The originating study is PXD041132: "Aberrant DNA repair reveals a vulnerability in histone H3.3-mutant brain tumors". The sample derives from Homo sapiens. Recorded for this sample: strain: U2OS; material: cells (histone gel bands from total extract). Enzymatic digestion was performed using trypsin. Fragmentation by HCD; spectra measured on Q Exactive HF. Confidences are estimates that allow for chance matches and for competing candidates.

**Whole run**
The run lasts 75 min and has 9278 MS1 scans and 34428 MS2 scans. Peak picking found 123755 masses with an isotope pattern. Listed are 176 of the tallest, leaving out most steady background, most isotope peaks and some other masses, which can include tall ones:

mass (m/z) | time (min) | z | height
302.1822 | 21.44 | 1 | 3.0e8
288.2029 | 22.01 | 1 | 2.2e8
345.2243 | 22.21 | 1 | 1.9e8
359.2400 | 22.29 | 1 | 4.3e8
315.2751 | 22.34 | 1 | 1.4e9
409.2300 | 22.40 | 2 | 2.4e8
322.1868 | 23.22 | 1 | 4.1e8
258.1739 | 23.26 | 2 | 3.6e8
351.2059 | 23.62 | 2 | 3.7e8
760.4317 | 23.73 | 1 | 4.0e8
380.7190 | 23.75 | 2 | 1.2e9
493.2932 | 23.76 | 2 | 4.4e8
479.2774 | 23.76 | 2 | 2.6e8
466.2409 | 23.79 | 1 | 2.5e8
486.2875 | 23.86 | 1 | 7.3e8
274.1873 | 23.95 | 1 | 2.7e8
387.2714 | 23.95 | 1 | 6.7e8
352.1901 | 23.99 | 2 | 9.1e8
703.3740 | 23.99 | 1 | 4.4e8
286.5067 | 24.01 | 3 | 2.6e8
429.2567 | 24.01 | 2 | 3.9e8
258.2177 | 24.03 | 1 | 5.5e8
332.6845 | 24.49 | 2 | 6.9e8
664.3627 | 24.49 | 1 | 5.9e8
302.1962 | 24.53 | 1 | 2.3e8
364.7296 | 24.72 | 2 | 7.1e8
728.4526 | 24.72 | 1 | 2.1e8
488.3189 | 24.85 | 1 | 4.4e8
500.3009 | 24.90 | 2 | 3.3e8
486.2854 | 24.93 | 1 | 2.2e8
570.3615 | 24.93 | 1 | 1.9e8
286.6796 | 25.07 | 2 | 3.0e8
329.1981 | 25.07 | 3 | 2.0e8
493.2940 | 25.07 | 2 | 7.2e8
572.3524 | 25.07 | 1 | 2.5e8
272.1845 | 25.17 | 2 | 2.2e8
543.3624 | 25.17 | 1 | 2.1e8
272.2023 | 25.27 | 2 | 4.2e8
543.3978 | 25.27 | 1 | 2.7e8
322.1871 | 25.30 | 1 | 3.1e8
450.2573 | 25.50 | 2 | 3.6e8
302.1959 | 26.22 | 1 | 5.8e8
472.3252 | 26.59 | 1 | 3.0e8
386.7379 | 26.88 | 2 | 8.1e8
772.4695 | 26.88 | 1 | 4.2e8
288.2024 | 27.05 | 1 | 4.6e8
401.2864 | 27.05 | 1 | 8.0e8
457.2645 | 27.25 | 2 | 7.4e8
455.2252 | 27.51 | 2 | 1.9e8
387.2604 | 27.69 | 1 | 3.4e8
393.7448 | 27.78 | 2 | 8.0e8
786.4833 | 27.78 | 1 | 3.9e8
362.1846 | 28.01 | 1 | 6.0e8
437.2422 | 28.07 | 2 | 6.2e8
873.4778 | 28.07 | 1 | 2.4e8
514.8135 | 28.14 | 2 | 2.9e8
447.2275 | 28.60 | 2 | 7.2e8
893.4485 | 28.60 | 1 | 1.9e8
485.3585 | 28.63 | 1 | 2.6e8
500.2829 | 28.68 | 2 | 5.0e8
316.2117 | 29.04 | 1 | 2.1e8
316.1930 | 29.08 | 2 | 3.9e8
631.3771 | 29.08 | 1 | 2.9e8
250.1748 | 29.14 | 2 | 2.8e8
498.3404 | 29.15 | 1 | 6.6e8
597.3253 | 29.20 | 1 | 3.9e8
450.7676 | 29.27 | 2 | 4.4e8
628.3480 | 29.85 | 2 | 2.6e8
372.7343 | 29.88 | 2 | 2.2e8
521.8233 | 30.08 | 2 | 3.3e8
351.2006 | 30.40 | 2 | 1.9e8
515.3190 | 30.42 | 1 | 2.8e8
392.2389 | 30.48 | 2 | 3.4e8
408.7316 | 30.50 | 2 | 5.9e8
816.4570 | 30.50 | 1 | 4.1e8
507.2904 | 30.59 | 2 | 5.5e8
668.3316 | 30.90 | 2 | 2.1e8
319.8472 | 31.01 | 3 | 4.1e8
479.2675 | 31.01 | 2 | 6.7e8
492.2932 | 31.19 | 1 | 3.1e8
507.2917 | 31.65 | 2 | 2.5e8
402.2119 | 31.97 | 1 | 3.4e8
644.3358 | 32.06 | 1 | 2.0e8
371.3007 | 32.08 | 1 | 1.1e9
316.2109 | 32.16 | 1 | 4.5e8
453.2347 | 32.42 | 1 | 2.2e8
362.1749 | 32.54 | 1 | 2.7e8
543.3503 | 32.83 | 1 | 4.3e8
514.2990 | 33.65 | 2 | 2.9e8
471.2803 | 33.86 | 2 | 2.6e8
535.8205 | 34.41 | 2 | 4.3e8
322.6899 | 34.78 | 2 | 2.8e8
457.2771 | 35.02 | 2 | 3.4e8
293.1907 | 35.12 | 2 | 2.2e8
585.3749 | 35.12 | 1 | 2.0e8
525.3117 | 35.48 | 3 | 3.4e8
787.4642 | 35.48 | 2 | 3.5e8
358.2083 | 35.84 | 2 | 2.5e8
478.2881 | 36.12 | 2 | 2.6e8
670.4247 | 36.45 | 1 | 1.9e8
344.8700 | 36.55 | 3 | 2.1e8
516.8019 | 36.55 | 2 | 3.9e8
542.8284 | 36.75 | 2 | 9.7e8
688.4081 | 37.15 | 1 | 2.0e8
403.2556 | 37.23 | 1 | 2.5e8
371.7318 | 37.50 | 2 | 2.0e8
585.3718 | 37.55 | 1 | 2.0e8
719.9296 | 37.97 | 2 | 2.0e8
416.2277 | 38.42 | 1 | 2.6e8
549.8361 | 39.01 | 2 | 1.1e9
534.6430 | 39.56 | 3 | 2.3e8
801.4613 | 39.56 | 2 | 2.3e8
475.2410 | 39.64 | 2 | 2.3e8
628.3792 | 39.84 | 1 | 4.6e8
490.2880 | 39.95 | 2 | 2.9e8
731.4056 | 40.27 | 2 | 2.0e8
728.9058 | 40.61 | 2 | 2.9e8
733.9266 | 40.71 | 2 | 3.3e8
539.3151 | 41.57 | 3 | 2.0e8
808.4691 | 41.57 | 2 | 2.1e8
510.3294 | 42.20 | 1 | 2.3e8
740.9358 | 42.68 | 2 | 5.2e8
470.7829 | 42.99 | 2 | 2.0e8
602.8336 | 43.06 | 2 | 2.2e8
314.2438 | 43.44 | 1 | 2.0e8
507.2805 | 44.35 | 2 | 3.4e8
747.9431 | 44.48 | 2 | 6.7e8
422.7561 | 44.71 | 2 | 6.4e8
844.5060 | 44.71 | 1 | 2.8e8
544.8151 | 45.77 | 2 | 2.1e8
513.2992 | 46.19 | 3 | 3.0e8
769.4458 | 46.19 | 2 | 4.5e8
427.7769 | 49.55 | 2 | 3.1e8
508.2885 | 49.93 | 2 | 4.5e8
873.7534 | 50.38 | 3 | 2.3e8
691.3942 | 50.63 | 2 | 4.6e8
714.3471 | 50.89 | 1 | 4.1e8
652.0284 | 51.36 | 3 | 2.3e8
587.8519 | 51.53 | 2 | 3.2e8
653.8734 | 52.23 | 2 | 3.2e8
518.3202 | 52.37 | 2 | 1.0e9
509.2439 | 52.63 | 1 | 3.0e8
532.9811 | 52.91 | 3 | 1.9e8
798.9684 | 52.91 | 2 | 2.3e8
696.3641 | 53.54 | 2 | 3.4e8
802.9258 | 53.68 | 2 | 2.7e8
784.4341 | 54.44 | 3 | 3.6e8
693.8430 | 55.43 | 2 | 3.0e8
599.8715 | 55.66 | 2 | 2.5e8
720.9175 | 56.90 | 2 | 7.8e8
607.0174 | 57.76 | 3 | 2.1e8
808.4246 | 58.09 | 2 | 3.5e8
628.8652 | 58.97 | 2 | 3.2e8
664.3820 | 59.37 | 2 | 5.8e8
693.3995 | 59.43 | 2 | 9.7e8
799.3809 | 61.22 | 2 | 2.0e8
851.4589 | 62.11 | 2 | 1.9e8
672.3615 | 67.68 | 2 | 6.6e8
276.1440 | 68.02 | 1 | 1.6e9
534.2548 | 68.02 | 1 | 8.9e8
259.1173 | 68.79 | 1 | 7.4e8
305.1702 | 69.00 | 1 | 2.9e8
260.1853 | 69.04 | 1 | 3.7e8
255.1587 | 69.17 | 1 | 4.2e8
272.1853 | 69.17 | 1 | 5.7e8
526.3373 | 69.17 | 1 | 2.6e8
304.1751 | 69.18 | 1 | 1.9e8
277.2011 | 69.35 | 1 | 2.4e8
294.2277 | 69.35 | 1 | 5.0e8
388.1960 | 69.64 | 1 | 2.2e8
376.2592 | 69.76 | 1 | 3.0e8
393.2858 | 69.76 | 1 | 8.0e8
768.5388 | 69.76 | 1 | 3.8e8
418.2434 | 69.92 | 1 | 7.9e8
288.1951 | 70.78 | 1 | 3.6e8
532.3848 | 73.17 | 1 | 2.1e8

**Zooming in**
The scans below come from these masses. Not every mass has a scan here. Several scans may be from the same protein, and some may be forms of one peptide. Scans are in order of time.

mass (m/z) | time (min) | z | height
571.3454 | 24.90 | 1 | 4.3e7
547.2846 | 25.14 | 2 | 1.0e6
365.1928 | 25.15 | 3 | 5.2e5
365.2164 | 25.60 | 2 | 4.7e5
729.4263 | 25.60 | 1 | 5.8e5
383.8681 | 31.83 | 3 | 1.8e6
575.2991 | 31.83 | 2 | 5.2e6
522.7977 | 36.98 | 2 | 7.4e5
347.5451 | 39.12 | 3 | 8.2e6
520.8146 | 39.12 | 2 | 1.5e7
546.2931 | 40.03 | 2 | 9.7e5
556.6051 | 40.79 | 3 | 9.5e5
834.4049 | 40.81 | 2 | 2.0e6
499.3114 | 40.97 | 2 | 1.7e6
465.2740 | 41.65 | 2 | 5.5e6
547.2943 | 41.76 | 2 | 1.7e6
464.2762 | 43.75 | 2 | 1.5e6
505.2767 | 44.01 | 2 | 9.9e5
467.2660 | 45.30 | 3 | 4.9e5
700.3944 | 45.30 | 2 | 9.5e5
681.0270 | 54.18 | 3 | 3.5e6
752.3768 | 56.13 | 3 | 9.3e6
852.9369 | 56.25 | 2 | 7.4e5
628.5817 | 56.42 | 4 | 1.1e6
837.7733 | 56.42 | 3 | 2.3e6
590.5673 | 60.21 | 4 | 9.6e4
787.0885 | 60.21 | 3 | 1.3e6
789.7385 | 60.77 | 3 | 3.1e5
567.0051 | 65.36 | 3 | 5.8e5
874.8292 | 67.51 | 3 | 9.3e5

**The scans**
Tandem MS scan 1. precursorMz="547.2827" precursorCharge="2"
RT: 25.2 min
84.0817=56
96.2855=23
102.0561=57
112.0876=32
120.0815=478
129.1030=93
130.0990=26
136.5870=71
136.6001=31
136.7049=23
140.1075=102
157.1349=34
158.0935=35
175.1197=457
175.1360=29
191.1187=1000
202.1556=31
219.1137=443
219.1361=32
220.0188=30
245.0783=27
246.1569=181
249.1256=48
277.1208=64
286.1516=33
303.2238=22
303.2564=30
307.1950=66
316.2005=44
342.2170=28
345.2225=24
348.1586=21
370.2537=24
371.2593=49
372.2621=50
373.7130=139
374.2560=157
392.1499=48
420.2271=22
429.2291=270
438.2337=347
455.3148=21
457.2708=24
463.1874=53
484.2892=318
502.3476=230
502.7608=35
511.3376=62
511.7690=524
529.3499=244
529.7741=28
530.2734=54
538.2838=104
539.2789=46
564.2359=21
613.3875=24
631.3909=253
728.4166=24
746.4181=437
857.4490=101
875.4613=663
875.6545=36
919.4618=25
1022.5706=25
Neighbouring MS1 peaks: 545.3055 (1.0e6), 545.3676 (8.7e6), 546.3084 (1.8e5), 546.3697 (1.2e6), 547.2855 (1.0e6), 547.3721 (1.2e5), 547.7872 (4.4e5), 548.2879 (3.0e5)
Identified fragments:
- 175.1197: y1 +R
- 246.1569: y2 +A
- 374.2560: y3 +K
- 502.3476: y4 +K
- 631.3909: y5 +E
- 316.2005: y5++
- 746.4181: y6 +D
- 373.7130: y6++
- 875.4613: y7 +E
- 438.2337: y7++
- 511.7690: y8++ +F
- 219.1137: b2 +AF
- 348.1586: b3 +E
- 463.1874: b4 +D
- 919.4618: b8
- 158.0935: y1-NH3
- 307.1950: y5-H2O++
- 857.4490: y7-H2O
- 429.2291: y7-H2O++
- 502.7608: y8-H2O++
- 191.1187: a2
- 538.2838: precursor-H2O++
- 245.0783: ED internal
- 249.1256: FE-CO internal
- 277.1208: FE internal
- 392.1499: FED internal
- 84.0817: Imm-K-NH3
- 102.0561: Imm-E
- 112.0876: Imm-R-NH3
- 120.0815: Imm-F
Ranked matches:
1) AFEDEKKAR, probability 90%
Source protein: Proliferation-associated protein 2G4 (PA2G4, Q9UQ80)

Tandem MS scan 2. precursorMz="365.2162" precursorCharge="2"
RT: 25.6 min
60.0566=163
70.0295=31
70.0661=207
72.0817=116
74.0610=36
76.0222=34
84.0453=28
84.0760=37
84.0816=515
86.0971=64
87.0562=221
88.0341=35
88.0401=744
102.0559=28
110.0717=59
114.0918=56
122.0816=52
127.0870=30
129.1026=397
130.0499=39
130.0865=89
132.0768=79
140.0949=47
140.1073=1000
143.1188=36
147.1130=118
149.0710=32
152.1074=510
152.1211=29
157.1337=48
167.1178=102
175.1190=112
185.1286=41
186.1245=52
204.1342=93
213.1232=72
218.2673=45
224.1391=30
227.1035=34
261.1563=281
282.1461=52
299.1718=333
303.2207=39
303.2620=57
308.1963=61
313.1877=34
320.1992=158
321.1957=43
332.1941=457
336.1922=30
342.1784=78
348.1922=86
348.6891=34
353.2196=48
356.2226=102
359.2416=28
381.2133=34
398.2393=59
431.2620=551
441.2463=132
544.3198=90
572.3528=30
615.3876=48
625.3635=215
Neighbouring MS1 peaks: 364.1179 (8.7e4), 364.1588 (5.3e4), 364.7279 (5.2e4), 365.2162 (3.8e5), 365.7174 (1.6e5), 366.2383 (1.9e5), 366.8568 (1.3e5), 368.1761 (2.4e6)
Identified fragments:
- 147.1130: y1 +K
- 204.1342: y2 +G
- 261.1563: y3 +G
- 332.1941: y4 +A
- 431.2620: y5 +V
- 615.3876: y6 +K(+56.03)
- 308.1963: y6++
- 299.1718: b2 +NK(+56.03)
- 398.2393: b3 +V
- 129.1026: y1-H2O
- 130.0865: y1-NH3
- 186.1245: y2-H2O
- 282.1461: b2-NH3
- 381.2133: b3-NH3
- 87.0562: a1
- 72.0817: Imm-V
- 84.0816: Imm-K-NH3
Ranked matches:
1) NK(+56.03)VAGGK, probability 90%
Source protein: Probable ATP-dependent RNA helicase DDX47 (DDX47, Q9H0S4)

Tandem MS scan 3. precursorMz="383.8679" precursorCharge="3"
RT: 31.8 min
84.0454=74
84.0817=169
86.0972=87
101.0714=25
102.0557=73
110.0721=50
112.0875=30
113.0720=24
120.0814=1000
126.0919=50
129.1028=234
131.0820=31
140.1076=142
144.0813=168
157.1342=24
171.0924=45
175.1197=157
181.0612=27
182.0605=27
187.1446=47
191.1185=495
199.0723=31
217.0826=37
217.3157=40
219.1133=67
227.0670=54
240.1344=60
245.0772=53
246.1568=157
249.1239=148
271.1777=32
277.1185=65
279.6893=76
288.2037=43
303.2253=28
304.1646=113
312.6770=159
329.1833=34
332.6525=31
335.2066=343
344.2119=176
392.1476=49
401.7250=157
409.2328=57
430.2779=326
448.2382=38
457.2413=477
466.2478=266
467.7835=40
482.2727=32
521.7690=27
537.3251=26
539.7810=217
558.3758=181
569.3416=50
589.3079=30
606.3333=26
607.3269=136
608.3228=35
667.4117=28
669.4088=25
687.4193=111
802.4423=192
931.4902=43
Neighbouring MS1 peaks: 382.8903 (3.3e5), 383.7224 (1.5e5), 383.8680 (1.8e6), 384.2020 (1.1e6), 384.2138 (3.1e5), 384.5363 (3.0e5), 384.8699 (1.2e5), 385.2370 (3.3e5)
Relative to scan 1, this peptide measures about 56.03 Da heavier. The peaks in common include that scan's b2, y1 and y2. Moved by the same mass, divided by the ion's charge: that scan's y3 to 430.2779, y4 to 558.3758, y5 to 687.4193, y5++ to 344.2119, y6 to 802.4423.
Identified fragments:
- 175.1197: y1 +R
- 246.1568: y2 +A
- 430.2779: y3 +K(+56.03)
- 558.3758: y4 +K
- 279.6893: y4++
- 687.4193: y5 +E
- 344.2119: y5++
- 802.4423: y6 +D
- 401.7250: y6++
- 931.4902: y7 +E
- 466.2478: y7++
- 539.7810: y8++ +F
- 219.1133: b2 +AF
- 271.1777: y4-NH3++
- 669.4088: y5-H2O
- 335.2066: y5-H2O++
- 457.2413: y7-H2O++
- 191.1185: a2
- 217.0826: ED-CO internal
- 227.0670: ED-H2O internal
- 245.0772: ED internal
- 249.1239: FE-CO internal
- 277.1185: FE internal
- 392.1476: FED internal
- 84.0454: Imm-E-H2O
- 84.0817: Imm-K-NH3
- 102.0557: Imm-E
- 112.0875: Imm-R-NH3
- 120.0814: Imm-F
Ranked matches:
1) AFEDEKK(+56.03)AR, probability 90%
Source protein: Proliferation-associated protein 2G4 (PA2G4, Q9UQ80)

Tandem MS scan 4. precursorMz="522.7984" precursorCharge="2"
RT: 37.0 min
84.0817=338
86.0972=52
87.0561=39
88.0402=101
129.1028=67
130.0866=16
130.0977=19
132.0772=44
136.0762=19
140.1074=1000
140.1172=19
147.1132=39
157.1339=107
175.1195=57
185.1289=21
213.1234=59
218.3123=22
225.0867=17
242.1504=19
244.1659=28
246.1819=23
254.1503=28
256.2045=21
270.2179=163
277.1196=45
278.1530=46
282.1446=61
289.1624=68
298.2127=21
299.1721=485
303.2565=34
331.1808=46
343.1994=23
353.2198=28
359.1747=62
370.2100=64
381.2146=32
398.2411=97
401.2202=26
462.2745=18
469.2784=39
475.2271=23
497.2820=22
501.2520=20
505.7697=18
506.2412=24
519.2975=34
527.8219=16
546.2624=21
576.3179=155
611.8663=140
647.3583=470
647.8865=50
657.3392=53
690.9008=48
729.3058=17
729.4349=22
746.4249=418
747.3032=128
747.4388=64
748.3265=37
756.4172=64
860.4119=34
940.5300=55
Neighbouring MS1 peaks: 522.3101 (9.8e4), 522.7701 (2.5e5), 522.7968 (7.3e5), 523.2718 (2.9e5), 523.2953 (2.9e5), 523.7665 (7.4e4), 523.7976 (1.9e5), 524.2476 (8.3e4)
Against scan 2, this peptide measures about 315.16 Da heavier. Recurring here: that scan's b2, b3 and y1. Shifted by that mass: that scan's y2 to 519.2975 (y4 here), y3 to 576.3179 (y5 here), y4 to 647.3583 (y6 here), y5 to 746.4249 (y7 here).
Identified fragments:
- 147.1132: y1 +K
- 278.1530: y2 +M
- 462.2745: y3 +K(+56.03)
- 519.2975: y4 +G
- 576.3179: y5 +G
- 647.3583: y6 +A
- 746.4249: y7 +V
- 299.1721: b2 +NK(+56.03)
- 398.2411: b3 +V
- 469.2784: b4 +A
- 129.1028: y1-H2O
- 130.0866: y1-NH3
- 282.1446: b2-NH3
- 381.2146: b3-NH3
- 87.0561: a1
- 370.2100: AGGK(+56.03) internal
- 84.0817: Imm-K-NH3
Ranked matches:
1) NK(+56.03)VAGGK(+56.03)MK, probability 90%
Source protein: Probable ATP-dependent RNA helicase DDX47 (DDX47, Q9H0S4)

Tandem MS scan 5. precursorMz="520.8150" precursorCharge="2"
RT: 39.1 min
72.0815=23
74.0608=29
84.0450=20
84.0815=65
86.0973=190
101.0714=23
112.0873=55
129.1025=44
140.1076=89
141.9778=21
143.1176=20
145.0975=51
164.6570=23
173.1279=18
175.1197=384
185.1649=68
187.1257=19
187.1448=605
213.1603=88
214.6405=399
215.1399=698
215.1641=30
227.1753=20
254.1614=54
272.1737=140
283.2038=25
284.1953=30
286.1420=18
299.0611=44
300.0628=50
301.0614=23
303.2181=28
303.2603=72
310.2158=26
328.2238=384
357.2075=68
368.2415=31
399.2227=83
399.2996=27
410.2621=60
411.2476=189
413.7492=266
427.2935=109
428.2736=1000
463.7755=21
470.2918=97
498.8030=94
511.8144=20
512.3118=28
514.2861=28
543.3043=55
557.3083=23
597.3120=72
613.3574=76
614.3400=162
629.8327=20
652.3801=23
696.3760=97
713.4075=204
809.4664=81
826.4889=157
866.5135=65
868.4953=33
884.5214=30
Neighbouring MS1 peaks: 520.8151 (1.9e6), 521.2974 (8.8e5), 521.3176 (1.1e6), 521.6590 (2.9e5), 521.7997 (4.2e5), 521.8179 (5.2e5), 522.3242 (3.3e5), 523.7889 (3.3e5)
Identified fragments:
- 175.1197: y1 +R
- 428.2736: y3 +PR
- 543.3043: y4 +D
- 614.3400: y5 +A
- 713.4075: y6 +V
- 357.2075: y6++
- 826.4889: y7 +L
- 413.7492: y7++
- 470.2918: y8++ +L
- 215.1399: b2 +TL
- 328.2238: b3 +L
- 427.2935: b4 +V
- 613.3574: b6 +AD
- 866.5135: b8 +PR
- 410.2621: y3-H2O
- 411.2476: y3-NH3
- 597.3120: y5-NH3
- 696.3760: y6-NH3
- 809.4664: y7-NH3
- 310.2158: b3-H2O
- 74.0608: a1
- 187.1448: a2
- 399.2996: a4
- 511.8144: precursor-H2O++
- 185.1649: LV-CO internal
- 213.1603: LV internal
- 227.1753: LL internal
- 254.1614: PR internal
- 284.1953: LVA internal
- 286.1420: VAD internal
- 399.2227: LVAD internal
- 72.0815: Imm-V
- 86.0973: Imm-L/I
- 112.0873: Imm-R-NH3
Ranked matches:
1) TLLVADPRR, probability 99%
Source protein: Small ribosomal subunit protein uS9 (RPS16, P62249)

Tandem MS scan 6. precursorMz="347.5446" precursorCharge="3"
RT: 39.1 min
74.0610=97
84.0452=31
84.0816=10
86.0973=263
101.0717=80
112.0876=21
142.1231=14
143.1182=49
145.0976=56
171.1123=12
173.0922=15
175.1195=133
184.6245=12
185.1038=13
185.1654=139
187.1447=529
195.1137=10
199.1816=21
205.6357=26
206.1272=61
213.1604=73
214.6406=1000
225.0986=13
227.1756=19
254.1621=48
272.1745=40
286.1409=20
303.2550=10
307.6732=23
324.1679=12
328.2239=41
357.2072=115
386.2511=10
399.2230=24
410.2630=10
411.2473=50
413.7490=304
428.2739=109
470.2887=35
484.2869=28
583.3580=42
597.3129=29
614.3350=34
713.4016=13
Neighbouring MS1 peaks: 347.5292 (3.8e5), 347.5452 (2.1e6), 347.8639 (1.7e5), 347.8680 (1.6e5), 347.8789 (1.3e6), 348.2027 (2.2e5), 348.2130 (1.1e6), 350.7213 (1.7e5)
The same neutral mass as scan 5, at another charge and at about the same time. Shared peaks include scan 5's b3, y1, y3, y5, y6, y6++, y7++ and y8++.
Identified fragments:
- 175.1195: y1 +R
- 428.2739: y3 +PR
- 214.6406: y3++
- 614.3350: y5 +AD
- 307.6732: y5++
- 713.4016: y6 +V
- 357.2072: y6++
- 413.7490: y7++ +L
- 470.2887: y8++ +L
- 328.2239: b3 +TLL
- 410.2630: y3-H2O
- 411.2473: y3-NH3
- 206.1272: y3-NH3++
- 597.3129: y5-NH3
- 74.0610: a1
- 187.1447: a2
- 143.1182: VA-CO internal
- 171.1123: VA internal
- 185.1654: LV-CO internal
- 199.1816: LL-CO internal
- 213.1604: LV internal
- 227.1756: LL internal
- 254.1621: PR internal
- 286.1409: VAD internal
- 399.2230: LVAD internal
- 86.0973: Imm-L/I
- 112.0876: Imm-R-NH3
Ranked matches:
1) TLLVADPRR, probability 99%
Source protein: Small ribosomal subunit protein uS9 (RPS16, P62249)

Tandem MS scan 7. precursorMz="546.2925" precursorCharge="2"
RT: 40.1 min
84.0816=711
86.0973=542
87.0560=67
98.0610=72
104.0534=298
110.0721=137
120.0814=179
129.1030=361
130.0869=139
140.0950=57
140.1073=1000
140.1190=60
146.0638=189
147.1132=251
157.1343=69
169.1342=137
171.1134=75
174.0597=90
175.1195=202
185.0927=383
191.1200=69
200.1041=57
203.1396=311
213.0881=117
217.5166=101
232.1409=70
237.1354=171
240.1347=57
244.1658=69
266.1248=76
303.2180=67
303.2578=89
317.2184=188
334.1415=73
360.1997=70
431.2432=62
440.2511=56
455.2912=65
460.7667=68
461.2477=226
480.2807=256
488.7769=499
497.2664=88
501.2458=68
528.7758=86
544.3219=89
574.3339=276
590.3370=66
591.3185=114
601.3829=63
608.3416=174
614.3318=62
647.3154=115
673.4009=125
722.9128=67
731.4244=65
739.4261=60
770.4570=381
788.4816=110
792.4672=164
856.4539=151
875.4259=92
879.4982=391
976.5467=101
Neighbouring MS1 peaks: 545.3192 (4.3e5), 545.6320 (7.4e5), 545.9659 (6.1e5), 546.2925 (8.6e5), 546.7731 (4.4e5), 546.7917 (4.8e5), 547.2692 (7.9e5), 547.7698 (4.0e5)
Identified fragments:
- 147.1132: y1 +K
- 317.2184: y3 +GL
- 480.2807: y4 +Y
- 608.3416: y5 +Q
- 792.4672: y6 +K(+56.03)
- 879.4982: y7 +S
- 440.2511: y7++
- 976.5467: y8 +P
- 488.7769: y8++
- 213.0881: b2 +DP
- 129.1030: y1-H2O
- 130.0869: y1-NH3
- 591.3185: y5-NH3
- 431.2432: y7-H2O++
- 185.0927: a2
- 84.0816: Imm-K-NH3
- 86.0973: Imm-L/I
Ranked matches:
1) DPSK(+56.03)QYGLK, probability 90%
Source protein: Proliferation-associated protein 2G4 (PA2G4, Q9UQ80)

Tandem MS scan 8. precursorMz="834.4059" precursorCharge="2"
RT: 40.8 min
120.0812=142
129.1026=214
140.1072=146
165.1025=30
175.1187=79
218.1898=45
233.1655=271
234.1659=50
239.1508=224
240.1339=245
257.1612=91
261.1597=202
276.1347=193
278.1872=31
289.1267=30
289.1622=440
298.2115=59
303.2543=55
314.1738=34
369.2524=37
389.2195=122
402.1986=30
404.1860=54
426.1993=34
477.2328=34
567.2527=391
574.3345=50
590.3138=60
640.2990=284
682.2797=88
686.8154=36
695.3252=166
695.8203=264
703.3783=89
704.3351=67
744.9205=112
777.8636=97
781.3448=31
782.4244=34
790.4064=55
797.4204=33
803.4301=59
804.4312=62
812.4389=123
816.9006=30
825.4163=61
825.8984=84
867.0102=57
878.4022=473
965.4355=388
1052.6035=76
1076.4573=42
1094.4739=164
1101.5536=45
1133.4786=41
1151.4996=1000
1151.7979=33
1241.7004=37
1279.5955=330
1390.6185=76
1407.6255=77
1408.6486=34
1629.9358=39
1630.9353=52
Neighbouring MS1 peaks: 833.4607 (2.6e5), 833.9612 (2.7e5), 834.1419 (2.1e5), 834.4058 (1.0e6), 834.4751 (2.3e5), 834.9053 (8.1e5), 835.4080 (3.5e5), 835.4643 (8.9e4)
Identified fragments:
- 175.1187: y1 +R
- 289.1622: y3 +GG
- 404.1860: y4 +D
- 567.2527: y5 +Y
- 682.2797: y6 +D
- 781.3448: y7 +V
- 878.4022: y8 +P
- 965.4355: y9 +S
- 1094.4739: y10 +E
- 1151.4996: y11 +G
- 1279.5955: y12 +K
- 640.2990: y12++
- 704.3351: y13++ +Q
- 777.8636: y14++ +F
- 261.1597: b2 +IF
- 389.2195: b3 +Q
- 574.3345: b5 +KG
- 703.3783: b6 +E
- 790.4064: b7 +S
- 1101.5536: b10 +PVD
- 1076.4573: y10-H2O
- 1133.4786: y11-H2O
- 1390.6185: y13-NH3
- 695.3252: y13-H2O++
- 695.8203: y13-NH3++
- 233.1655: a2
- 825.8984: precursor-NH3++
- 257.1612: QK internal
- 276.1347: FQ internal
- 402.1986: KGES internal
- 120.0812: Imm-F
Ranked matches:
1) IFQKGESPVDYDGGR, probability 99%
Source protein: Protein disulfide-isomerase A6 (PDIA6, Q15084)

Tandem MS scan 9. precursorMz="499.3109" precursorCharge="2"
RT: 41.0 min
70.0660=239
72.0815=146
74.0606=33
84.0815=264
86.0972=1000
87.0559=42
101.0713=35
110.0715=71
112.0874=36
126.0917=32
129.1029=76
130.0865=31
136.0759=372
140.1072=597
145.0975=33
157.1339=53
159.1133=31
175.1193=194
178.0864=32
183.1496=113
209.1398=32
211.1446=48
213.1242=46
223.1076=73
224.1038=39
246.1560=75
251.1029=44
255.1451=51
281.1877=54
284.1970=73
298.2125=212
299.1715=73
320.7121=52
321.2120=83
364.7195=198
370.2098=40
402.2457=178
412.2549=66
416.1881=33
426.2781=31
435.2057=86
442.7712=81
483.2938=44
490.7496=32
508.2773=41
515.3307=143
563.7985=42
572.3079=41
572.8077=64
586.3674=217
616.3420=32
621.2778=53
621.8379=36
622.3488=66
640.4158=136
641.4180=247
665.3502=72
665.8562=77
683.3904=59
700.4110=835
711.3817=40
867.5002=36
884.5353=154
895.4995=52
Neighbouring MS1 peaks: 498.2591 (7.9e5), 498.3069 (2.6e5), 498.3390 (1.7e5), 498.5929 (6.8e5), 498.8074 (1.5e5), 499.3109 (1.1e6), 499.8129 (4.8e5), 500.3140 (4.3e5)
Identified fragments:
- 175.1193: y1 +R
- 246.1560: y2 +A
- 402.2457: y4 +GV
- 515.3307: y5 +I
- 586.3674: y6 +A
- 700.4110: y7 +N
- 884.5353: y8 +K(+56.03)
- 442.7712: y8++
- 298.2125: b2 +IK(+56.03)
- 412.2549: b3 +N
- 483.2938: b4 +A
- 683.3904: y7-NH3
- 867.5002: y8-NH3
- 281.1877: b2-NH3
- 299.1715: K(+56.03)N internal
- 370.2098: K(+56.03)NA internal
- 72.0815: Imm-V
- 86.0972: Imm-L/I
- 87.0559: Imm-N
- 112.0874: Imm-R-NH3
Ranked matches:
1) IK(+56.03)NAIGVAR, probability 90%
Source protein: N(4)-(beta-N-acetylglucosaminyl)-L-asparaginase (AGA, P20933)

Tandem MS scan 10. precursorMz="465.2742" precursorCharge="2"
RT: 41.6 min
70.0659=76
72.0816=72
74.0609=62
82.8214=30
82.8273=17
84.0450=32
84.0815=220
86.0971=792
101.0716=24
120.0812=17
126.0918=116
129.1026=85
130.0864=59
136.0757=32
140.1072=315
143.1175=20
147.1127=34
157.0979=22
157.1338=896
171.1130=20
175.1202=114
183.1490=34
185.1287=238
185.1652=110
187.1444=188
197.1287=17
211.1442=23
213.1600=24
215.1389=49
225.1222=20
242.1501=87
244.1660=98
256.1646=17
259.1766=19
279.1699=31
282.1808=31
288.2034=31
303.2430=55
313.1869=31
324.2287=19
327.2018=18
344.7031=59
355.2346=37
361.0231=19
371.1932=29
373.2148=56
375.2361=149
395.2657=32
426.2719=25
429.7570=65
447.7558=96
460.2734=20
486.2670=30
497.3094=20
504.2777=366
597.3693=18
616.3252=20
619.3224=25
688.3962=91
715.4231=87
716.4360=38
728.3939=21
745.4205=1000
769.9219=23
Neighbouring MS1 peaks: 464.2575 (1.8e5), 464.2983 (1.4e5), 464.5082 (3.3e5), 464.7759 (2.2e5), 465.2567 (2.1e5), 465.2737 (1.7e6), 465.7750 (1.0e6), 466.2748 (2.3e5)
Identified fragments:
- 175.1202: y1 +R
- 288.2034: y2 +L
- 375.2361: y3 +S
- 504.2777: y4 +E
- 688.3962: y5 +K(+56.03)
- 344.7031: y5++
- 745.4205: y6 +G
- 373.2148: y6++
- 429.7570: y7++ +L
- 185.1287: b2 +AL
- 242.1501: b3 +G
- 426.2719: b4 +K(+56.03)
- 486.2670: y4-H2O
- 728.3939: y6-NH3
- 157.1338: a2
- 143.1175: LG-CO internal
- 171.1130: LG internal
- 355.2346: LGK(+56.03) internal
- 371.1932: GK(+56.03)E internal
- 84.0450: Imm-E-H2O
- 86.0971: Imm-L/I
Ranked matches:
1) ALGK(+56.03)ESLR, probability 90%
Source protein: Galactokinase (GALK1, P51570)

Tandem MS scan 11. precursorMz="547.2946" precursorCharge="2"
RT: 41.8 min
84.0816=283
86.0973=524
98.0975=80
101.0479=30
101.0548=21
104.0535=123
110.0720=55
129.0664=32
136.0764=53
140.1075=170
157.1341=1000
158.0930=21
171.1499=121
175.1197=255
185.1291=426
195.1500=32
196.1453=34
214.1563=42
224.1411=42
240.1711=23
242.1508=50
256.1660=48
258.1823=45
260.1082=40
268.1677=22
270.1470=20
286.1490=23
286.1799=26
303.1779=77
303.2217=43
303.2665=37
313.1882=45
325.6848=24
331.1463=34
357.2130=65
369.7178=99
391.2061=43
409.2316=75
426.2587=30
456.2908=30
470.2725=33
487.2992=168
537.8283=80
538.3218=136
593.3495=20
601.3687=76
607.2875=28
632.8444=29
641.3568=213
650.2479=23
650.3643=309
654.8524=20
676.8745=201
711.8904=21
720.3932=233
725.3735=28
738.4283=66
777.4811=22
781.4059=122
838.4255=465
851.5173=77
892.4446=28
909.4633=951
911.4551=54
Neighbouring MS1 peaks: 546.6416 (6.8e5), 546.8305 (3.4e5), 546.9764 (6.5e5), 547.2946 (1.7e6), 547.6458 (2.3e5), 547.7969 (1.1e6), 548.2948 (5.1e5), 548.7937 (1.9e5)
Identified fragments:
- 175.1197: y1 +R
- 303.1779: y2 +Q
- 487.2992: y3 +K(+56.03)
- 650.3643: y4 +Y
- 325.6848: y4++
- 781.4059: y5 +M
- 391.2061: y5++
- 838.4255: y6 +G
- 909.4633: y7 +A
- 185.1291: b2 +AI
- 256.1660: b3 +A
- 313.1882: b4 +G
- 607.2875: b6 +MY
- 158.0930: y1-NH3
- 286.1490: y2-NH3
- 470.2725: y3-NH3
- 892.4446: y7-NH3
- 157.1341: a2
- 129.0664: AG internal
- 242.1508: IAG internal
- 260.1082: AGM internal
- 86.0973: Imm-L/I
- 104.0535: Imm-M
- 136.0764: Imm-Y
Ranked matches:
1) AIAGMYK(+56.03)QR, probability 90%
Source protein: Protein PRRC1 (PRRC1, Q96M27)

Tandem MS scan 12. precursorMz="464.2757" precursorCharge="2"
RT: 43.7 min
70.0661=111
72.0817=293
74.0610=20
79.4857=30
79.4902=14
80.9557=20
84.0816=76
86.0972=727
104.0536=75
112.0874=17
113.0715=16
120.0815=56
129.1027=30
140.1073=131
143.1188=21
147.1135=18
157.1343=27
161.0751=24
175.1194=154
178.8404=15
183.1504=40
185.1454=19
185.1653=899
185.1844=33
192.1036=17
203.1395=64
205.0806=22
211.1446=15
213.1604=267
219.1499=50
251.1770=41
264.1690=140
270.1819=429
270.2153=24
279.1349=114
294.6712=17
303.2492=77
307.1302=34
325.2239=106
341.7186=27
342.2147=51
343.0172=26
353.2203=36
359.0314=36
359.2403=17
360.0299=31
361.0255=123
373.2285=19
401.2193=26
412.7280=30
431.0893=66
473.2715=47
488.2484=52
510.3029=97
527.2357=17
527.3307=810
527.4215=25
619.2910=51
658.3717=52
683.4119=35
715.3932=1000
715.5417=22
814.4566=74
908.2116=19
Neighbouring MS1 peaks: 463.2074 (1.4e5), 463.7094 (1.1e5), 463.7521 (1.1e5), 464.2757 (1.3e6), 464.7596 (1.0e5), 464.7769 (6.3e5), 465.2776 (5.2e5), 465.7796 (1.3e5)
Identified fragments:
- 175.1194: y1 +R
- 359.2403: y2 +K(+56.03)
- 527.3307: y4 +PA
- 264.1690: y4++
- 658.3717: y5 +M
- 715.3932: y6 +G
- 814.4566: y7 +V
- 213.1604: b2 +LV
- 270.1819: b3 +G
- 401.2193: b4 +M
- 342.2147: y2-NH3
- 510.3029: y4-NH3
- 185.1653: a2
- 373.2285: a4
- 353.2203: PAK(+56.03) internal
- 70.0661: Imm-P
- 72.0817: Imm-V
- 86.0972: Imm-L/I
- 104.0536: Imm-M
- 112.0874: Imm-R-NH3
Ranked matches:
1) LVGMPAK(+56.03)R, probability 90%
Source protein: Stress-70 protein, mitochondrial (HSPA9, P38646)

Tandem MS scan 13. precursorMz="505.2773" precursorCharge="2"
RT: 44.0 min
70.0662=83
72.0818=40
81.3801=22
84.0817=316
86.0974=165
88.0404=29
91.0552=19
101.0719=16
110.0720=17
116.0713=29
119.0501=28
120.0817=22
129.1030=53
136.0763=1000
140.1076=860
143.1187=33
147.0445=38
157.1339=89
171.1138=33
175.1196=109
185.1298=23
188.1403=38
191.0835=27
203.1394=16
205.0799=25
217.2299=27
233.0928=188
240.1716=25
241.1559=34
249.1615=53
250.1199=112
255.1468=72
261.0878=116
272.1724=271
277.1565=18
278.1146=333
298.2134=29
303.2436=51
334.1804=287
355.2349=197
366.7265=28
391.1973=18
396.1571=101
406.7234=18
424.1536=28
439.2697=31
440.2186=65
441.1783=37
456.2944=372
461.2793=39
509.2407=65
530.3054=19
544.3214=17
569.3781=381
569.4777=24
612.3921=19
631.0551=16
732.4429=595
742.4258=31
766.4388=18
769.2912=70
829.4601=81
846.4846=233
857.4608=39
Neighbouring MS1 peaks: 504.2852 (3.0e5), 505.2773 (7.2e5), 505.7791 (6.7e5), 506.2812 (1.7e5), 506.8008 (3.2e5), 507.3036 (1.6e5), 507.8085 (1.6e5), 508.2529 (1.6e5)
Identified fragments:
- 175.1196: y1 +R
- 272.1724: y2 +P
- 456.2944: y3 +K(+56.03)
- 569.3781: y4 +L
- 732.4429: y5 +Y
- 366.7265: y5++
- 846.4846: y6 +N
- 278.1146: b2 +YN
- 441.1783: b3 +Y
- 255.1468: y2-NH3
- 439.2697: y3-NH3
- 829.4601: y6-NH3
- 261.0878: b2-NH3
- 424.1536: b3-NH3
- 250.1199: a2
- 249.1615: YL-CO internal
- 277.1565: YL internal
- 298.2134: LK(+56.03) internal
- 391.1973: NYL internal
- 461.2793: YLK(+56.03) internal
- 70.0662: Imm-P
- 86.0974: Imm-L/I
- 136.0763: Imm-Y
Ranked matches:
1) YNYLK(+56.03)PR, probability 90%
Source protein: ATP synthase F(0) complex subunit e, mitochondrial (ATP5ME, P56385)

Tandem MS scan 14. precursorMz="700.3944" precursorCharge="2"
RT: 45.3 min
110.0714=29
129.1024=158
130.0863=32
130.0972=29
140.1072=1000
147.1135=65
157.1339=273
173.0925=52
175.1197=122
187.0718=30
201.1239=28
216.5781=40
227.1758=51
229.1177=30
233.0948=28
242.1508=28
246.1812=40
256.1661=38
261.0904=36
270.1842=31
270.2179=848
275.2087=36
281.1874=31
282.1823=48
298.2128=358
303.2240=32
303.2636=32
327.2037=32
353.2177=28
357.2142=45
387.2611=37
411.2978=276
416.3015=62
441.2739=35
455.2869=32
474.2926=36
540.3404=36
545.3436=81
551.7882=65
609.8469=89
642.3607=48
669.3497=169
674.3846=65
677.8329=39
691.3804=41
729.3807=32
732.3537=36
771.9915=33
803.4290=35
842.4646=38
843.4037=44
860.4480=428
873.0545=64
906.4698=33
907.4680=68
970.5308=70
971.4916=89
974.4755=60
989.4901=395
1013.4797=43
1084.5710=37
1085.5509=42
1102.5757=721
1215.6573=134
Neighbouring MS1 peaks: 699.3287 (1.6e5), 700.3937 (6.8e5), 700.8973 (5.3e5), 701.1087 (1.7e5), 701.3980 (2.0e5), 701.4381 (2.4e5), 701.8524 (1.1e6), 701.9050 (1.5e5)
Identified fragments:
- 147.1135: y1 +K
- 416.3015: y3 +RL
- 545.3436: y4 +E
- 674.3846: y5 +E
- 803.4290: y6 +E
- 860.4480: y7 +G
- 989.4901: y8 +E
- 1102.5757: y9 +L
- 551.7882: y9++
- 1215.6573: y10 +L
- 298.2128: b2 +K(+56.03)L
- 411.2978: b3 +L
- 540.3404: b4 +E
- 129.1024: y1-H2O
- 130.0863: y1-NH3
- 971.4916: y8-H2O
- 1084.5710: y9-H2O
- 1085.5509: y9-NH3
- 281.1874: b2-NH3
- 157.1339: a1
- 270.2179: a2
- 187.0718: EG internal
- 227.1758: LL internal
Ranked matches:
1) K(+56.03)LLEGEEERLK, probability 90%
Source protein: Lamin-B1 (LMNB1, P20700) (or a close relative)

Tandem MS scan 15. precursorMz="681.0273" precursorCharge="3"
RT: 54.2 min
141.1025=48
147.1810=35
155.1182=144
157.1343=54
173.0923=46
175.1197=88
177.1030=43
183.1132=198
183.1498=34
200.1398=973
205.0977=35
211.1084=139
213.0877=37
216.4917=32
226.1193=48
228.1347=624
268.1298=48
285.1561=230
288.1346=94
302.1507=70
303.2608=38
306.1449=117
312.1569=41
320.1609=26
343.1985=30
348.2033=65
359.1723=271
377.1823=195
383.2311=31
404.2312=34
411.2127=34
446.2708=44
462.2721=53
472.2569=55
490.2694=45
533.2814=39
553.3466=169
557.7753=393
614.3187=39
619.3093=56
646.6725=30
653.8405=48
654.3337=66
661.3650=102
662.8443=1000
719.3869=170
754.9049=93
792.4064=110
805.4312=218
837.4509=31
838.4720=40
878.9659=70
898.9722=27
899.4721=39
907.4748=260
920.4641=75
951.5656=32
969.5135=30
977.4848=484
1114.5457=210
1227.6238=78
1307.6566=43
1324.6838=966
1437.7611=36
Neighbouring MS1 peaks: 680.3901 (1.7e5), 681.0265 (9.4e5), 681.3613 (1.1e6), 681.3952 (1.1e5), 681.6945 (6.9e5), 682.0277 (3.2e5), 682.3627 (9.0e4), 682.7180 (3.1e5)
Identified fragments:
- 175.1197: y1 +R
- 446.2708: y3 +SK(+56.03)
- 661.3650: y5 +SQ
- 792.4064: y6 +M
- 920.4641: y7 +Q
- 977.4848: y8 +G
- 1114.5457: y9 +H
- 557.7753: y9++
- 1227.6238: y10 +L
- 614.3187: y10++
- 1324.6838: y11 +P
- 662.8443: y11++
- 1437.7611: y12 +I
- 719.3869: y12++
- 754.9049: y13++ +A
- 805.4312: y14++ +T
- 878.9659: y15++ +F
- 907.4748: y16++ +G
- 228.1347: b2 +NL
- 285.1561: b3 +G
- 1307.6566: y11-NH3
- 653.8405: y11-H2O++
- 654.3337: y11-NH3++
- 211.1084: b2-NH3
- 268.1298: b3-NH3
- 200.1398: a2
- 173.0923: TA internal
- 177.1030: GF-CO internal
- 205.0977: GF internal
- 288.1346: GFT-H2O internal
- 302.1507: FTA-H2O internal
- 306.1449: GFT internal
- 320.1609: FTA internal
- 348.2033: PLH internal
- 377.1823: GFTA internal
- 383.2311: TAIP internal
- 533.2814: PLHGQ internal
Ranked matches:
1) NLGFTAIPLHGQMSQSK(+56.03)R, probability 80%
Source protein: Probable ATP-dependent RNA helicase DDX47 (DDX47, Q9H0S4), if the peptide is right

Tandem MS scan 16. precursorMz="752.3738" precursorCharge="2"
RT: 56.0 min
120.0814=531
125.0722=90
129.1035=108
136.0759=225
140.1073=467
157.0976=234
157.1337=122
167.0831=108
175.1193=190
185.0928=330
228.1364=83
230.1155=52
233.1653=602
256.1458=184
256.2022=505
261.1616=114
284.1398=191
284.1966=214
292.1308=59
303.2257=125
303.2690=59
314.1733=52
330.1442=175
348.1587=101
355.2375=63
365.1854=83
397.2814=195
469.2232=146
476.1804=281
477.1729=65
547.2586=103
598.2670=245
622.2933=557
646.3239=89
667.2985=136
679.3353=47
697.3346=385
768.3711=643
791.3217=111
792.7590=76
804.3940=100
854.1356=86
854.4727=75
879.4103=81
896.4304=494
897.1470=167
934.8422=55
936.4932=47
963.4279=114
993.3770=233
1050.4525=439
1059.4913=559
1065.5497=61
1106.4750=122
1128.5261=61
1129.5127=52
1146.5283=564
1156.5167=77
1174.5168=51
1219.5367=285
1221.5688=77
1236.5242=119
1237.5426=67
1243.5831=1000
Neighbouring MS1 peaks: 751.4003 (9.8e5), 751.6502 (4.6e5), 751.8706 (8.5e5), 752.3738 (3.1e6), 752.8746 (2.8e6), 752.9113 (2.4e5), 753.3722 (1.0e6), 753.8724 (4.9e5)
Identified fragments:
- 175.1193: y1 +R
- 469.2232: y3 +YM
- 598.2670: y4 +E
- 697.3346: y5 +V
- 768.3711: y6 +A
- 896.4304: y7 +Q
- 1059.4913: y8 +Y
- 1146.5283: y9 +S
- 1243.5831: y10 +P
- 622.2933: y10++
- 261.1616: b2 +FL
- 879.4103: y7-NH3
- 1128.5261: y9-H2O
- 233.1653: a2
- 157.0976: PS-CO internal
- 167.0831: PS-H2O internal
- 185.0928: PS internal
- 292.1308: YQ internal
- 330.1442: PSY-H2O internal
- 348.1587: PSY internal
- 646.3239: PSYQAV internal
- 120.0814: Imm-F
- 136.0759: Imm-Y
Ranked matches:
1) FLPSYQAVEYMR, probability 90%
Source protein: N(4)-(beta-N-acetylglucosaminyl)-L-asparaginase (AGA, P20933)

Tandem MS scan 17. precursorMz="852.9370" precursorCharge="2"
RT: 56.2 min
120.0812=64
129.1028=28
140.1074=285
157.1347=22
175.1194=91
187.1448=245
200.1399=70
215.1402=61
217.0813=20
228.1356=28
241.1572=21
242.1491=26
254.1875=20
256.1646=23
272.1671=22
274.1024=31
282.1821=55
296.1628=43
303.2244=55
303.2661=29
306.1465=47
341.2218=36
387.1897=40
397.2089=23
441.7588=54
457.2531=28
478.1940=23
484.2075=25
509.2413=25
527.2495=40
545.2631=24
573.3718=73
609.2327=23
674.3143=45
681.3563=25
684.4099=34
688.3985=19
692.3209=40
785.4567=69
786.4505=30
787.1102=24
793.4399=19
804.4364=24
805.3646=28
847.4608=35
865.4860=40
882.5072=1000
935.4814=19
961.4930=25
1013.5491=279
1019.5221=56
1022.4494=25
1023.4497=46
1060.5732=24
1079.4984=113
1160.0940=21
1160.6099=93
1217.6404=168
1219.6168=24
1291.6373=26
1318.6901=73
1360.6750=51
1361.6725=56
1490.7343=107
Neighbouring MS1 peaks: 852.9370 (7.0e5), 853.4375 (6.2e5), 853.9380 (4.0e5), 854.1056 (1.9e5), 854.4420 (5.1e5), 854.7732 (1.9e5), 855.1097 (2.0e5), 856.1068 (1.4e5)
Identified fragments:
- 175.1194: y1 +R
- 573.3718: y4 +K(+56.03)IT
- 688.3985: y5 +D
- 785.4567: y6 +P
- 882.5072: y7 +P
- 441.7588: y7++
- 1013.5491: y8 +M
- 1160.6099: y9 +F
- 1217.6404: y10 +G
- 1318.6901: y11 +T
- 1490.7343: y13 +GD
- 215.1402: b2 +TL
- 387.1897: b4 +GD
- 545.2631: b6 +TG
- 692.3209: b7 +F
- 865.4860: y7-NH3
- 527.2495: b6-H2O
- 674.3143: b7-H2O
- 805.3646: b8-H2O
- 187.1448: a2
- 217.0813: DT internal
- 274.1024: GDT internal
- 306.1465: TGF internal
- 397.2089: PDK(+56.03) internal
- 120.0812: Imm-F
Ranked matches:
1) TLGDTGFMPPDK(+56.03)ITR, probability 90%
Source protein: Serine/threonine-protein phosphatase PGAM5, mitochondrial (PGAM5, Q96HS1)

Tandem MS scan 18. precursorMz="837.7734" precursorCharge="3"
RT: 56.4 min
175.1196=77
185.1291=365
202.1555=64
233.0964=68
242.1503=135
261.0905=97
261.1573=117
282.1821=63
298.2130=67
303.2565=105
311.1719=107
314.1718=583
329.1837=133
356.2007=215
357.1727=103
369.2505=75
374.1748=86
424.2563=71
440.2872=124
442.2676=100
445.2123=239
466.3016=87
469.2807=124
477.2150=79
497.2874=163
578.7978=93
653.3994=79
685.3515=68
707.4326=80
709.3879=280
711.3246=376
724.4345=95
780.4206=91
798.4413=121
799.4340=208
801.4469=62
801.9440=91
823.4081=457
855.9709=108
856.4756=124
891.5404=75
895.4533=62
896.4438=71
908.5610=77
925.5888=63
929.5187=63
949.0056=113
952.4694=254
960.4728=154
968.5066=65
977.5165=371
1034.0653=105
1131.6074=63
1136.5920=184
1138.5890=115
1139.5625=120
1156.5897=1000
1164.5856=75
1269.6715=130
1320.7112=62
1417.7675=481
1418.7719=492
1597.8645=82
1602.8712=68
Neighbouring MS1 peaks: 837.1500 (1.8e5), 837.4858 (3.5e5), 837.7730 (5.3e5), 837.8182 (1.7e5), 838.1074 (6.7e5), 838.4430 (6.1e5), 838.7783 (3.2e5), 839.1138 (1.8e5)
Identified fragments:
- 261.1573: y2 +NK
- 497.2874: y4 +HV
- 823.4081: y7 +PND
- 960.4728: y8 +H
- 1156.5897: y10 +PV
- 578.7978: y10++
- 1269.6715: y11 +I
- 1597.8645: y14 +GSK(+56.03)
- 799.4340: y14++
- 855.9709: y15++ +L
- 949.0056: y17++ +GE
- 977.5165: y18++ +G
- 1034.0653: y19++ +L
- 185.1291: b2 +AI
- 314.1718: b3 +E
- 445.2123: b4 +M
- 1138.5890: y10-H2O
- 1139.5625: y10-NH3
- 968.5066: y18-H2O++
- 233.0964: EM-CO internal
- 261.0905: EM internal
- 298.2130: K(+56.03)I internal
- 311.1719: GSK(+56.03)-H2O internal
- 329.1837: GSK(+56.03) internal
- 374.1748: IEM internal
- 442.2676: LGSK(+56.03) internal
- 856.4756: y15++ isotope
Ranked matches:
1) AIEMLGGELGSK(+56.03)IPVHPNDHVNK, probability 85%
Source protein: Fumarate hydratase, mitochondrial (FH, P07954)

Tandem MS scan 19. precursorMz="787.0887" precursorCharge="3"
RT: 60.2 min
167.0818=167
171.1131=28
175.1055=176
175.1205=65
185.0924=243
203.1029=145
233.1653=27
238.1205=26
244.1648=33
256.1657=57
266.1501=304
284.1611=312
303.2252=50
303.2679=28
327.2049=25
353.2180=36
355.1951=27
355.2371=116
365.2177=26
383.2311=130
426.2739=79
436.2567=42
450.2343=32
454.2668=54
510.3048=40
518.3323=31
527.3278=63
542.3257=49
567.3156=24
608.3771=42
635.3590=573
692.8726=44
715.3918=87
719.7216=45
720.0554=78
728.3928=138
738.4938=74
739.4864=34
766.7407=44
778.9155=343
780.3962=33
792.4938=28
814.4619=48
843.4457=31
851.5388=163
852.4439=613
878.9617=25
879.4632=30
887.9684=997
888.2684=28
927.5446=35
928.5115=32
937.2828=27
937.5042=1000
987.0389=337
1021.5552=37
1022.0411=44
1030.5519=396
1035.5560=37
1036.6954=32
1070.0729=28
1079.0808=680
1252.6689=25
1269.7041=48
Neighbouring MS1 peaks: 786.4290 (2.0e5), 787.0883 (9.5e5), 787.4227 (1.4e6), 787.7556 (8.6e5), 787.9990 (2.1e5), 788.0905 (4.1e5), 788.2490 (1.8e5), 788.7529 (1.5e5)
Compared with scan 12, this peptide measures about 1431.71 Da heavier. The peaks in common include that scan's y1, y4, y6 and y7.
Identified fragments:
- 175.1205: y1 +R
- 527.3278: y4 +PAK(+56.03)
- 715.3918: y6 +GM
- 814.4619: y7 +V
- 927.5446: y8 +L
- 542.3257: y9++ +R
- 1269.7041: y11 +GE
- 635.3590: y11++
- 692.8726: y12++ +D
- 728.3928: y13++ +A
- 778.9155: y14++ +T
- 852.4439: y15++ +F
- 887.9684: y16++ +A
- 937.5042: y17++ +V
- 987.0389: y18++ +V
- 1030.5519: y19++ +S
- 1079.0808: y20++ +P
- 719.7216: y20+++
- 203.1029: b2 +TT
- 510.3048: y4-NH3
- 843.4457: y15-H2O++
- 878.9617: y16-H2O++
- 879.4632: y16-NH3++
- 1021.5552: y19-H2O++
- 1022.0411: y19-NH3++
- 1070.0729: y20-H2O++
- 185.0924: b2-H2O
- 567.3156: b6-H2O
- 175.1055: a2
- 171.1131: VA internal
- 256.1657: AK(+56.03) internal
- 266.1501: PSV-H2O internal
- 284.1611: PSV internal
- 353.2180: PAK(+56.03) internal
- 383.2311: PSVV internal
- 454.2668: PSVVA internal
- 720.0554: y20+++ isotope
Ranked matches:
1) TTPSVVAFTADGERLVGMPAK(+56.03)R, probability 85%
Source protein: Stress-70 protein, mitochondrial (HSPA9, P38646)

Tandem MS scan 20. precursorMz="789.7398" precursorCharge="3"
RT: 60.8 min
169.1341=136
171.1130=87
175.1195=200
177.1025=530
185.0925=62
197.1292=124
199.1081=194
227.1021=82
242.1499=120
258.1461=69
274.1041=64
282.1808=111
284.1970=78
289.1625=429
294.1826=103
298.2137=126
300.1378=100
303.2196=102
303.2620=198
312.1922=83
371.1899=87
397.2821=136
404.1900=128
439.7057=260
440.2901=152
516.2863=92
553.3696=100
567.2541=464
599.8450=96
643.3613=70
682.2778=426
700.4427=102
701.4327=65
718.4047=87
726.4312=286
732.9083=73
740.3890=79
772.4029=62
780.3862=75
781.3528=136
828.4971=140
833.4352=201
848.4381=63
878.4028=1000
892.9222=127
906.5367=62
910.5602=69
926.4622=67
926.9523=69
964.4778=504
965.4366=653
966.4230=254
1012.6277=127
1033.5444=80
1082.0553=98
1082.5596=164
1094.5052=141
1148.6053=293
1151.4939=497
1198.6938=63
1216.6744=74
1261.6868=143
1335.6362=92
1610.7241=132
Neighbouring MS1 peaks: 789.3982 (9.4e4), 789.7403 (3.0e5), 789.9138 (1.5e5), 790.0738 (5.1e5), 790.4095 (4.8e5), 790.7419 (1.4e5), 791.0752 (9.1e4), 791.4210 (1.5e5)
Against scan 8, this peptide measures about 699.40 Da heavier. Shared peaks include scan 8's y3, y4, y5, y6, y7, y8, y9 and y11.
Identified fragments:
- 175.1195: y1 +R
- 289.1625: y3 +GG
- 404.1900: y4 +D
- 567.2541: y5 +Y
- 682.2778: y6 +D
- 781.3528: y7 +V
- 878.4028: y8 +P
- 439.7057: y8++
- 965.4366: y9 +S
- 1151.4939: y11 +GE
- 1335.6362: y12 +K(+56.03)
- 1610.7241: y14 +FQ
- 926.4622: y16++ +KI
- 1033.5444: y18++ +TI
- 1082.0553: y19++ +P
- 516.2863: b5
- 1198.6938: b10-H2O
- 599.8450: b10-H2O++
- 177.1025: a2
- 169.1341: PV-CO internal
- 171.1130: PT-CO internal
- 185.0925: SP internal
- 197.1292: PV internal
- 199.1081: PT internal
- 242.1499: K(+56.03)G internal
- 274.1041: GES internal
- 294.1826: PTI-H2O internal
- 312.1922: PTI internal
- 440.2901: PTIK internal
- 553.3696: PTIKI internal
- 700.4427: PTIKIF internal
- 1082.5596: y19++ isotope
Ranked matches:
1) GFPTIKIFQK(+56.03)GESPVDYDGGR, probability 70%
2) GFPTIK(+56.03)IFQKGESPVDYDGGR, probability 20%
Source protein: Protein disulfide-isomerase A6 (PDIA6, Q15084)

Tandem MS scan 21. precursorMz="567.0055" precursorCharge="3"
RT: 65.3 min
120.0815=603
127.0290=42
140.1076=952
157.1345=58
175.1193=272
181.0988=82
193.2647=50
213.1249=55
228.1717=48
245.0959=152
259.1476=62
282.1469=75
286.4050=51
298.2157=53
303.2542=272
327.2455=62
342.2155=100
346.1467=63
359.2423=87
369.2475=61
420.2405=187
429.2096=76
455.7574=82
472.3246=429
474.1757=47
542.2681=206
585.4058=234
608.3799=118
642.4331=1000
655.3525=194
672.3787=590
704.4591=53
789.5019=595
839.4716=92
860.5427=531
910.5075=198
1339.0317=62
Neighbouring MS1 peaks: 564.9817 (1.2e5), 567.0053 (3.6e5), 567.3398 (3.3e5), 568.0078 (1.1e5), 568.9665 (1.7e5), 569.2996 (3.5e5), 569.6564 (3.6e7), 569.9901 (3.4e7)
Identified fragments:
- 175.1193: y1 +R
- 359.2423: y2 +K(+56.03)
- 472.3246: y3 +L
- 585.4058: y4 +I
- 642.4331: y5 +G
- 789.5019: y6 +F
- 860.5427: y7 +A
- 245.0959: b2 +M(+15.99)P
- 346.1467: b3 +T
- 542.2681: b5 +PV
- 655.3525: b6 +I
- 839.4716: b7 +K(+56.03)
- 420.2405: b7++
- 910.5075: b8 +A
- 455.7574: b8++
- 342.2155: y2-NH3
- 181.0988: b2-CH4SO
- 282.1469: b3-CH4SO
- 298.2157: IK(+56.03) internal
- 120.0815: Imm-F
Ranked matches:
1) M(+15.99)PTPVIK(+56.03)AFGILK(+56.03)R, probability 90%
Source protein: Fumarate hydratase, mitochondrial (FH, P07954)

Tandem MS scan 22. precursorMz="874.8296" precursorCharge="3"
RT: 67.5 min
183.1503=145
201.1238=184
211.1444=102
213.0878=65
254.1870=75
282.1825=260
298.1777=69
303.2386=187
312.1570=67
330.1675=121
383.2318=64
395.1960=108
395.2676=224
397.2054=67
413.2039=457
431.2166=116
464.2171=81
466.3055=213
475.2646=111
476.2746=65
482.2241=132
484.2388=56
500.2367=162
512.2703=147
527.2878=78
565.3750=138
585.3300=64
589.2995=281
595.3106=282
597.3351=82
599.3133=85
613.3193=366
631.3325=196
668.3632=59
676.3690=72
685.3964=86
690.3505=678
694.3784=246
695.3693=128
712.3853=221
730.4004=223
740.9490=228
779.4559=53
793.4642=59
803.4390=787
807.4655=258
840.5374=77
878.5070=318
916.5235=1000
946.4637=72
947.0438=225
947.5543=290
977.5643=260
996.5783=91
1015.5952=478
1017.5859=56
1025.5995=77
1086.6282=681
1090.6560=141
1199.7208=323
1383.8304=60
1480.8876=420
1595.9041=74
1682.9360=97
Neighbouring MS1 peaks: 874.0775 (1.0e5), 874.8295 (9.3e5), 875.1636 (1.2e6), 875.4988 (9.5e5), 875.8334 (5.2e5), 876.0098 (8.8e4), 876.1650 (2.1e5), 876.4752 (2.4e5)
Identified fragments:
- 475.2646: y4
- 589.2995: y5 +N
- 690.3505: y6 +T
- 803.4390: y7 +I
- 916.5235: y8 +L
- 1015.5952: y9 +V
- 1086.6282: y10 +A
- 1199.7208: y11 +L
- 1383.8304: y12 +K(+56.03)
- 1480.8876: y13 +P
- 740.9490: y13++
- 1595.9041: y14 +D
- 1682.9360: y15 +S
- 947.0438: y17++ +PL
- 996.5783: y18++ +V
- 201.1238: b2 +SL
- 330.1675: b3 +E
- 431.2166: b4 +T
- 631.3325: b6 +SL
- 730.4004: b7 +V
- 712.3853: b13++
- 1017.5859: b19++
- 312.1570: b3-H2O
- 413.2039: b4-H2O
- 500.2367: b5-H2O
- 613.3193: b6-H2O
- 183.1503: PL-CO internal
- 211.1444: PL internal
- 213.0878: DP internal
- 254.1870: PK(+56.03)-CO internal
- 282.1825: PK(+56.03) internal
- 298.1777: PLS internal
- 395.2676: PK(+56.03)L internal
- 466.3055: PK(+56.03)LA internal
- 484.2388: SDPK(+56.03) internal
- 565.3750: PK(+56.03)LAV internal
- 694.3784: PLSDPK(+56.03) internal
Ranked matches:
1) SLETSLVPLSDPK(+56.03)LAVLITNSNVR, probability 90%
Source protein: Galactokinase (GALK1, P51570)

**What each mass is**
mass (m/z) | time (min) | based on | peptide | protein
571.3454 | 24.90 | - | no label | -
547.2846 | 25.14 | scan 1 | AFEDEKKAR | PA2G4
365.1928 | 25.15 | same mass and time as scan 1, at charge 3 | AFEDEKKAR | PA2G4
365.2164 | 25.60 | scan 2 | NK(+56.03)VAGGK | DDX47
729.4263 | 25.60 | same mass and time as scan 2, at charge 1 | NK(+56.03)VAGGK | DDX47
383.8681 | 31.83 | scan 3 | AFEDEKK(+56.03)AR | PA2G4
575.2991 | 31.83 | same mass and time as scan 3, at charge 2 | AFEDEKK(+56.03)AR | PA2G4
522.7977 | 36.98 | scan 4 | NK(+56.03)VAGGK(+56.03)MK | DDX47
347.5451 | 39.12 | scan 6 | TLLVADPRR | RPS16
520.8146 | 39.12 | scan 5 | TLLVADPRR | RPS16
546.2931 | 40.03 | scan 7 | DPSK(+56.03)QYGLK | PA2G4
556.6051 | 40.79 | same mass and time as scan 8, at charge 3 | IFQKGESPVDYDGGR | PDIA6
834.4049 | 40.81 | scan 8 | IFQKGESPVDYDGGR | PDIA6
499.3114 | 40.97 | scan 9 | IK(+56.03)NAIGVAR | AGA
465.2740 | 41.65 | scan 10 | ALGK(+56.03)ESLR | GALK1
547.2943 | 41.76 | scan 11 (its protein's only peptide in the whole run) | AIAGMYK(+56.03)QR | PRRC1 (rests on one peptide)
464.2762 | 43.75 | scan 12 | LVGMPAK(+56.03)R | HSPA9
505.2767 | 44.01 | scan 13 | YNYLK(+56.03)PR | ATP5ME
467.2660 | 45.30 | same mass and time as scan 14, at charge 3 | K(+56.03)LLEGEEERLK | LMNB1 (or a close relative)
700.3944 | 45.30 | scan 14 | K(+56.03)LLEGEEERLK | LMNB1 (or a close relative)
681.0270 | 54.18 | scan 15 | NLGFTAIPLHGQMSQSK(+56.03)R (uncertain) | DDX47, if the peptide is right
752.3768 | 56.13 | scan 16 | FLPSYQAVEYMR | AGA
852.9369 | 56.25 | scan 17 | TLGDTGFMPPDK(+56.03)ITR | PGAM5
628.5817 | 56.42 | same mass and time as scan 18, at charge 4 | AIEMLGGELGSK(+56.03)IPVHPNDHVNK | FH
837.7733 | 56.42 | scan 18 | AIEMLGGELGSK(+56.03)IPVHPNDHVNK | FH
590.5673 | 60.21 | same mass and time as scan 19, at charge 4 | TTPSVVAFTADGERLVGMPAK(+56.03)R | HSPA9
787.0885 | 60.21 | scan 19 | TTPSVVAFTADGERLVGMPAK(+56.03)R | HSPA9
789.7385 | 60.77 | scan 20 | GFPTIKIFQK(+56.03)GESPVDYDGGR (site uncertain) | PDIA6
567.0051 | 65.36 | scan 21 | M(+15.99)PTPVIK(+56.03)AFGILK(+56.03)R | FH
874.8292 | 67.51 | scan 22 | SLETSLVPLSDPK(+56.03)LAVLITNSNVR | GALK1

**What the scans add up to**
- Scans 1, 3 and 7: 2 peptides of Proliferation-associated protein 2G4 (PA2G4, Q9UQ80). These scans cover residues 250-258 and 282-290 of its 394 residues.
- Scans 2 and 4: 2 peptides of Probable ATP-dependent RNA helicase DDX47 (DDX47, Q9H0S4). These scans cover residues 442-450 of its 455 residues. Scan 15 may belong here too.
- Scans 8 and 20: 2 peptides of Protein disulfide-isomerase A6 (PDIA6, Q15084). These scans cover residues 236-256 of its 440 residues.
- Scans 9 and 16: 2 peptides of N(4)-(beta-N-acetylglucosaminyl)-L-asparaginase (AGA, P20933). These scans cover residues 108-116 and 266-277 of its 346 residues.
- Scans 10 and 22: 2 peptides of Galactokinase (GALK1, P51570). These scans cover residues 205-228 and 249-256 of its 392 residues.
- Scans 12 and 19: 2 peptides of Stress-70 protein, mitochondrial (HSPA9, P38646). These scans cover residues 86-107 of its 679 residues.
- Scans 18 and 21: 2 peptides of Fumarate hydratase, mitochondrial (FH, P07954). These scans cover residues 88-101 and 161-183 of its 510 residues.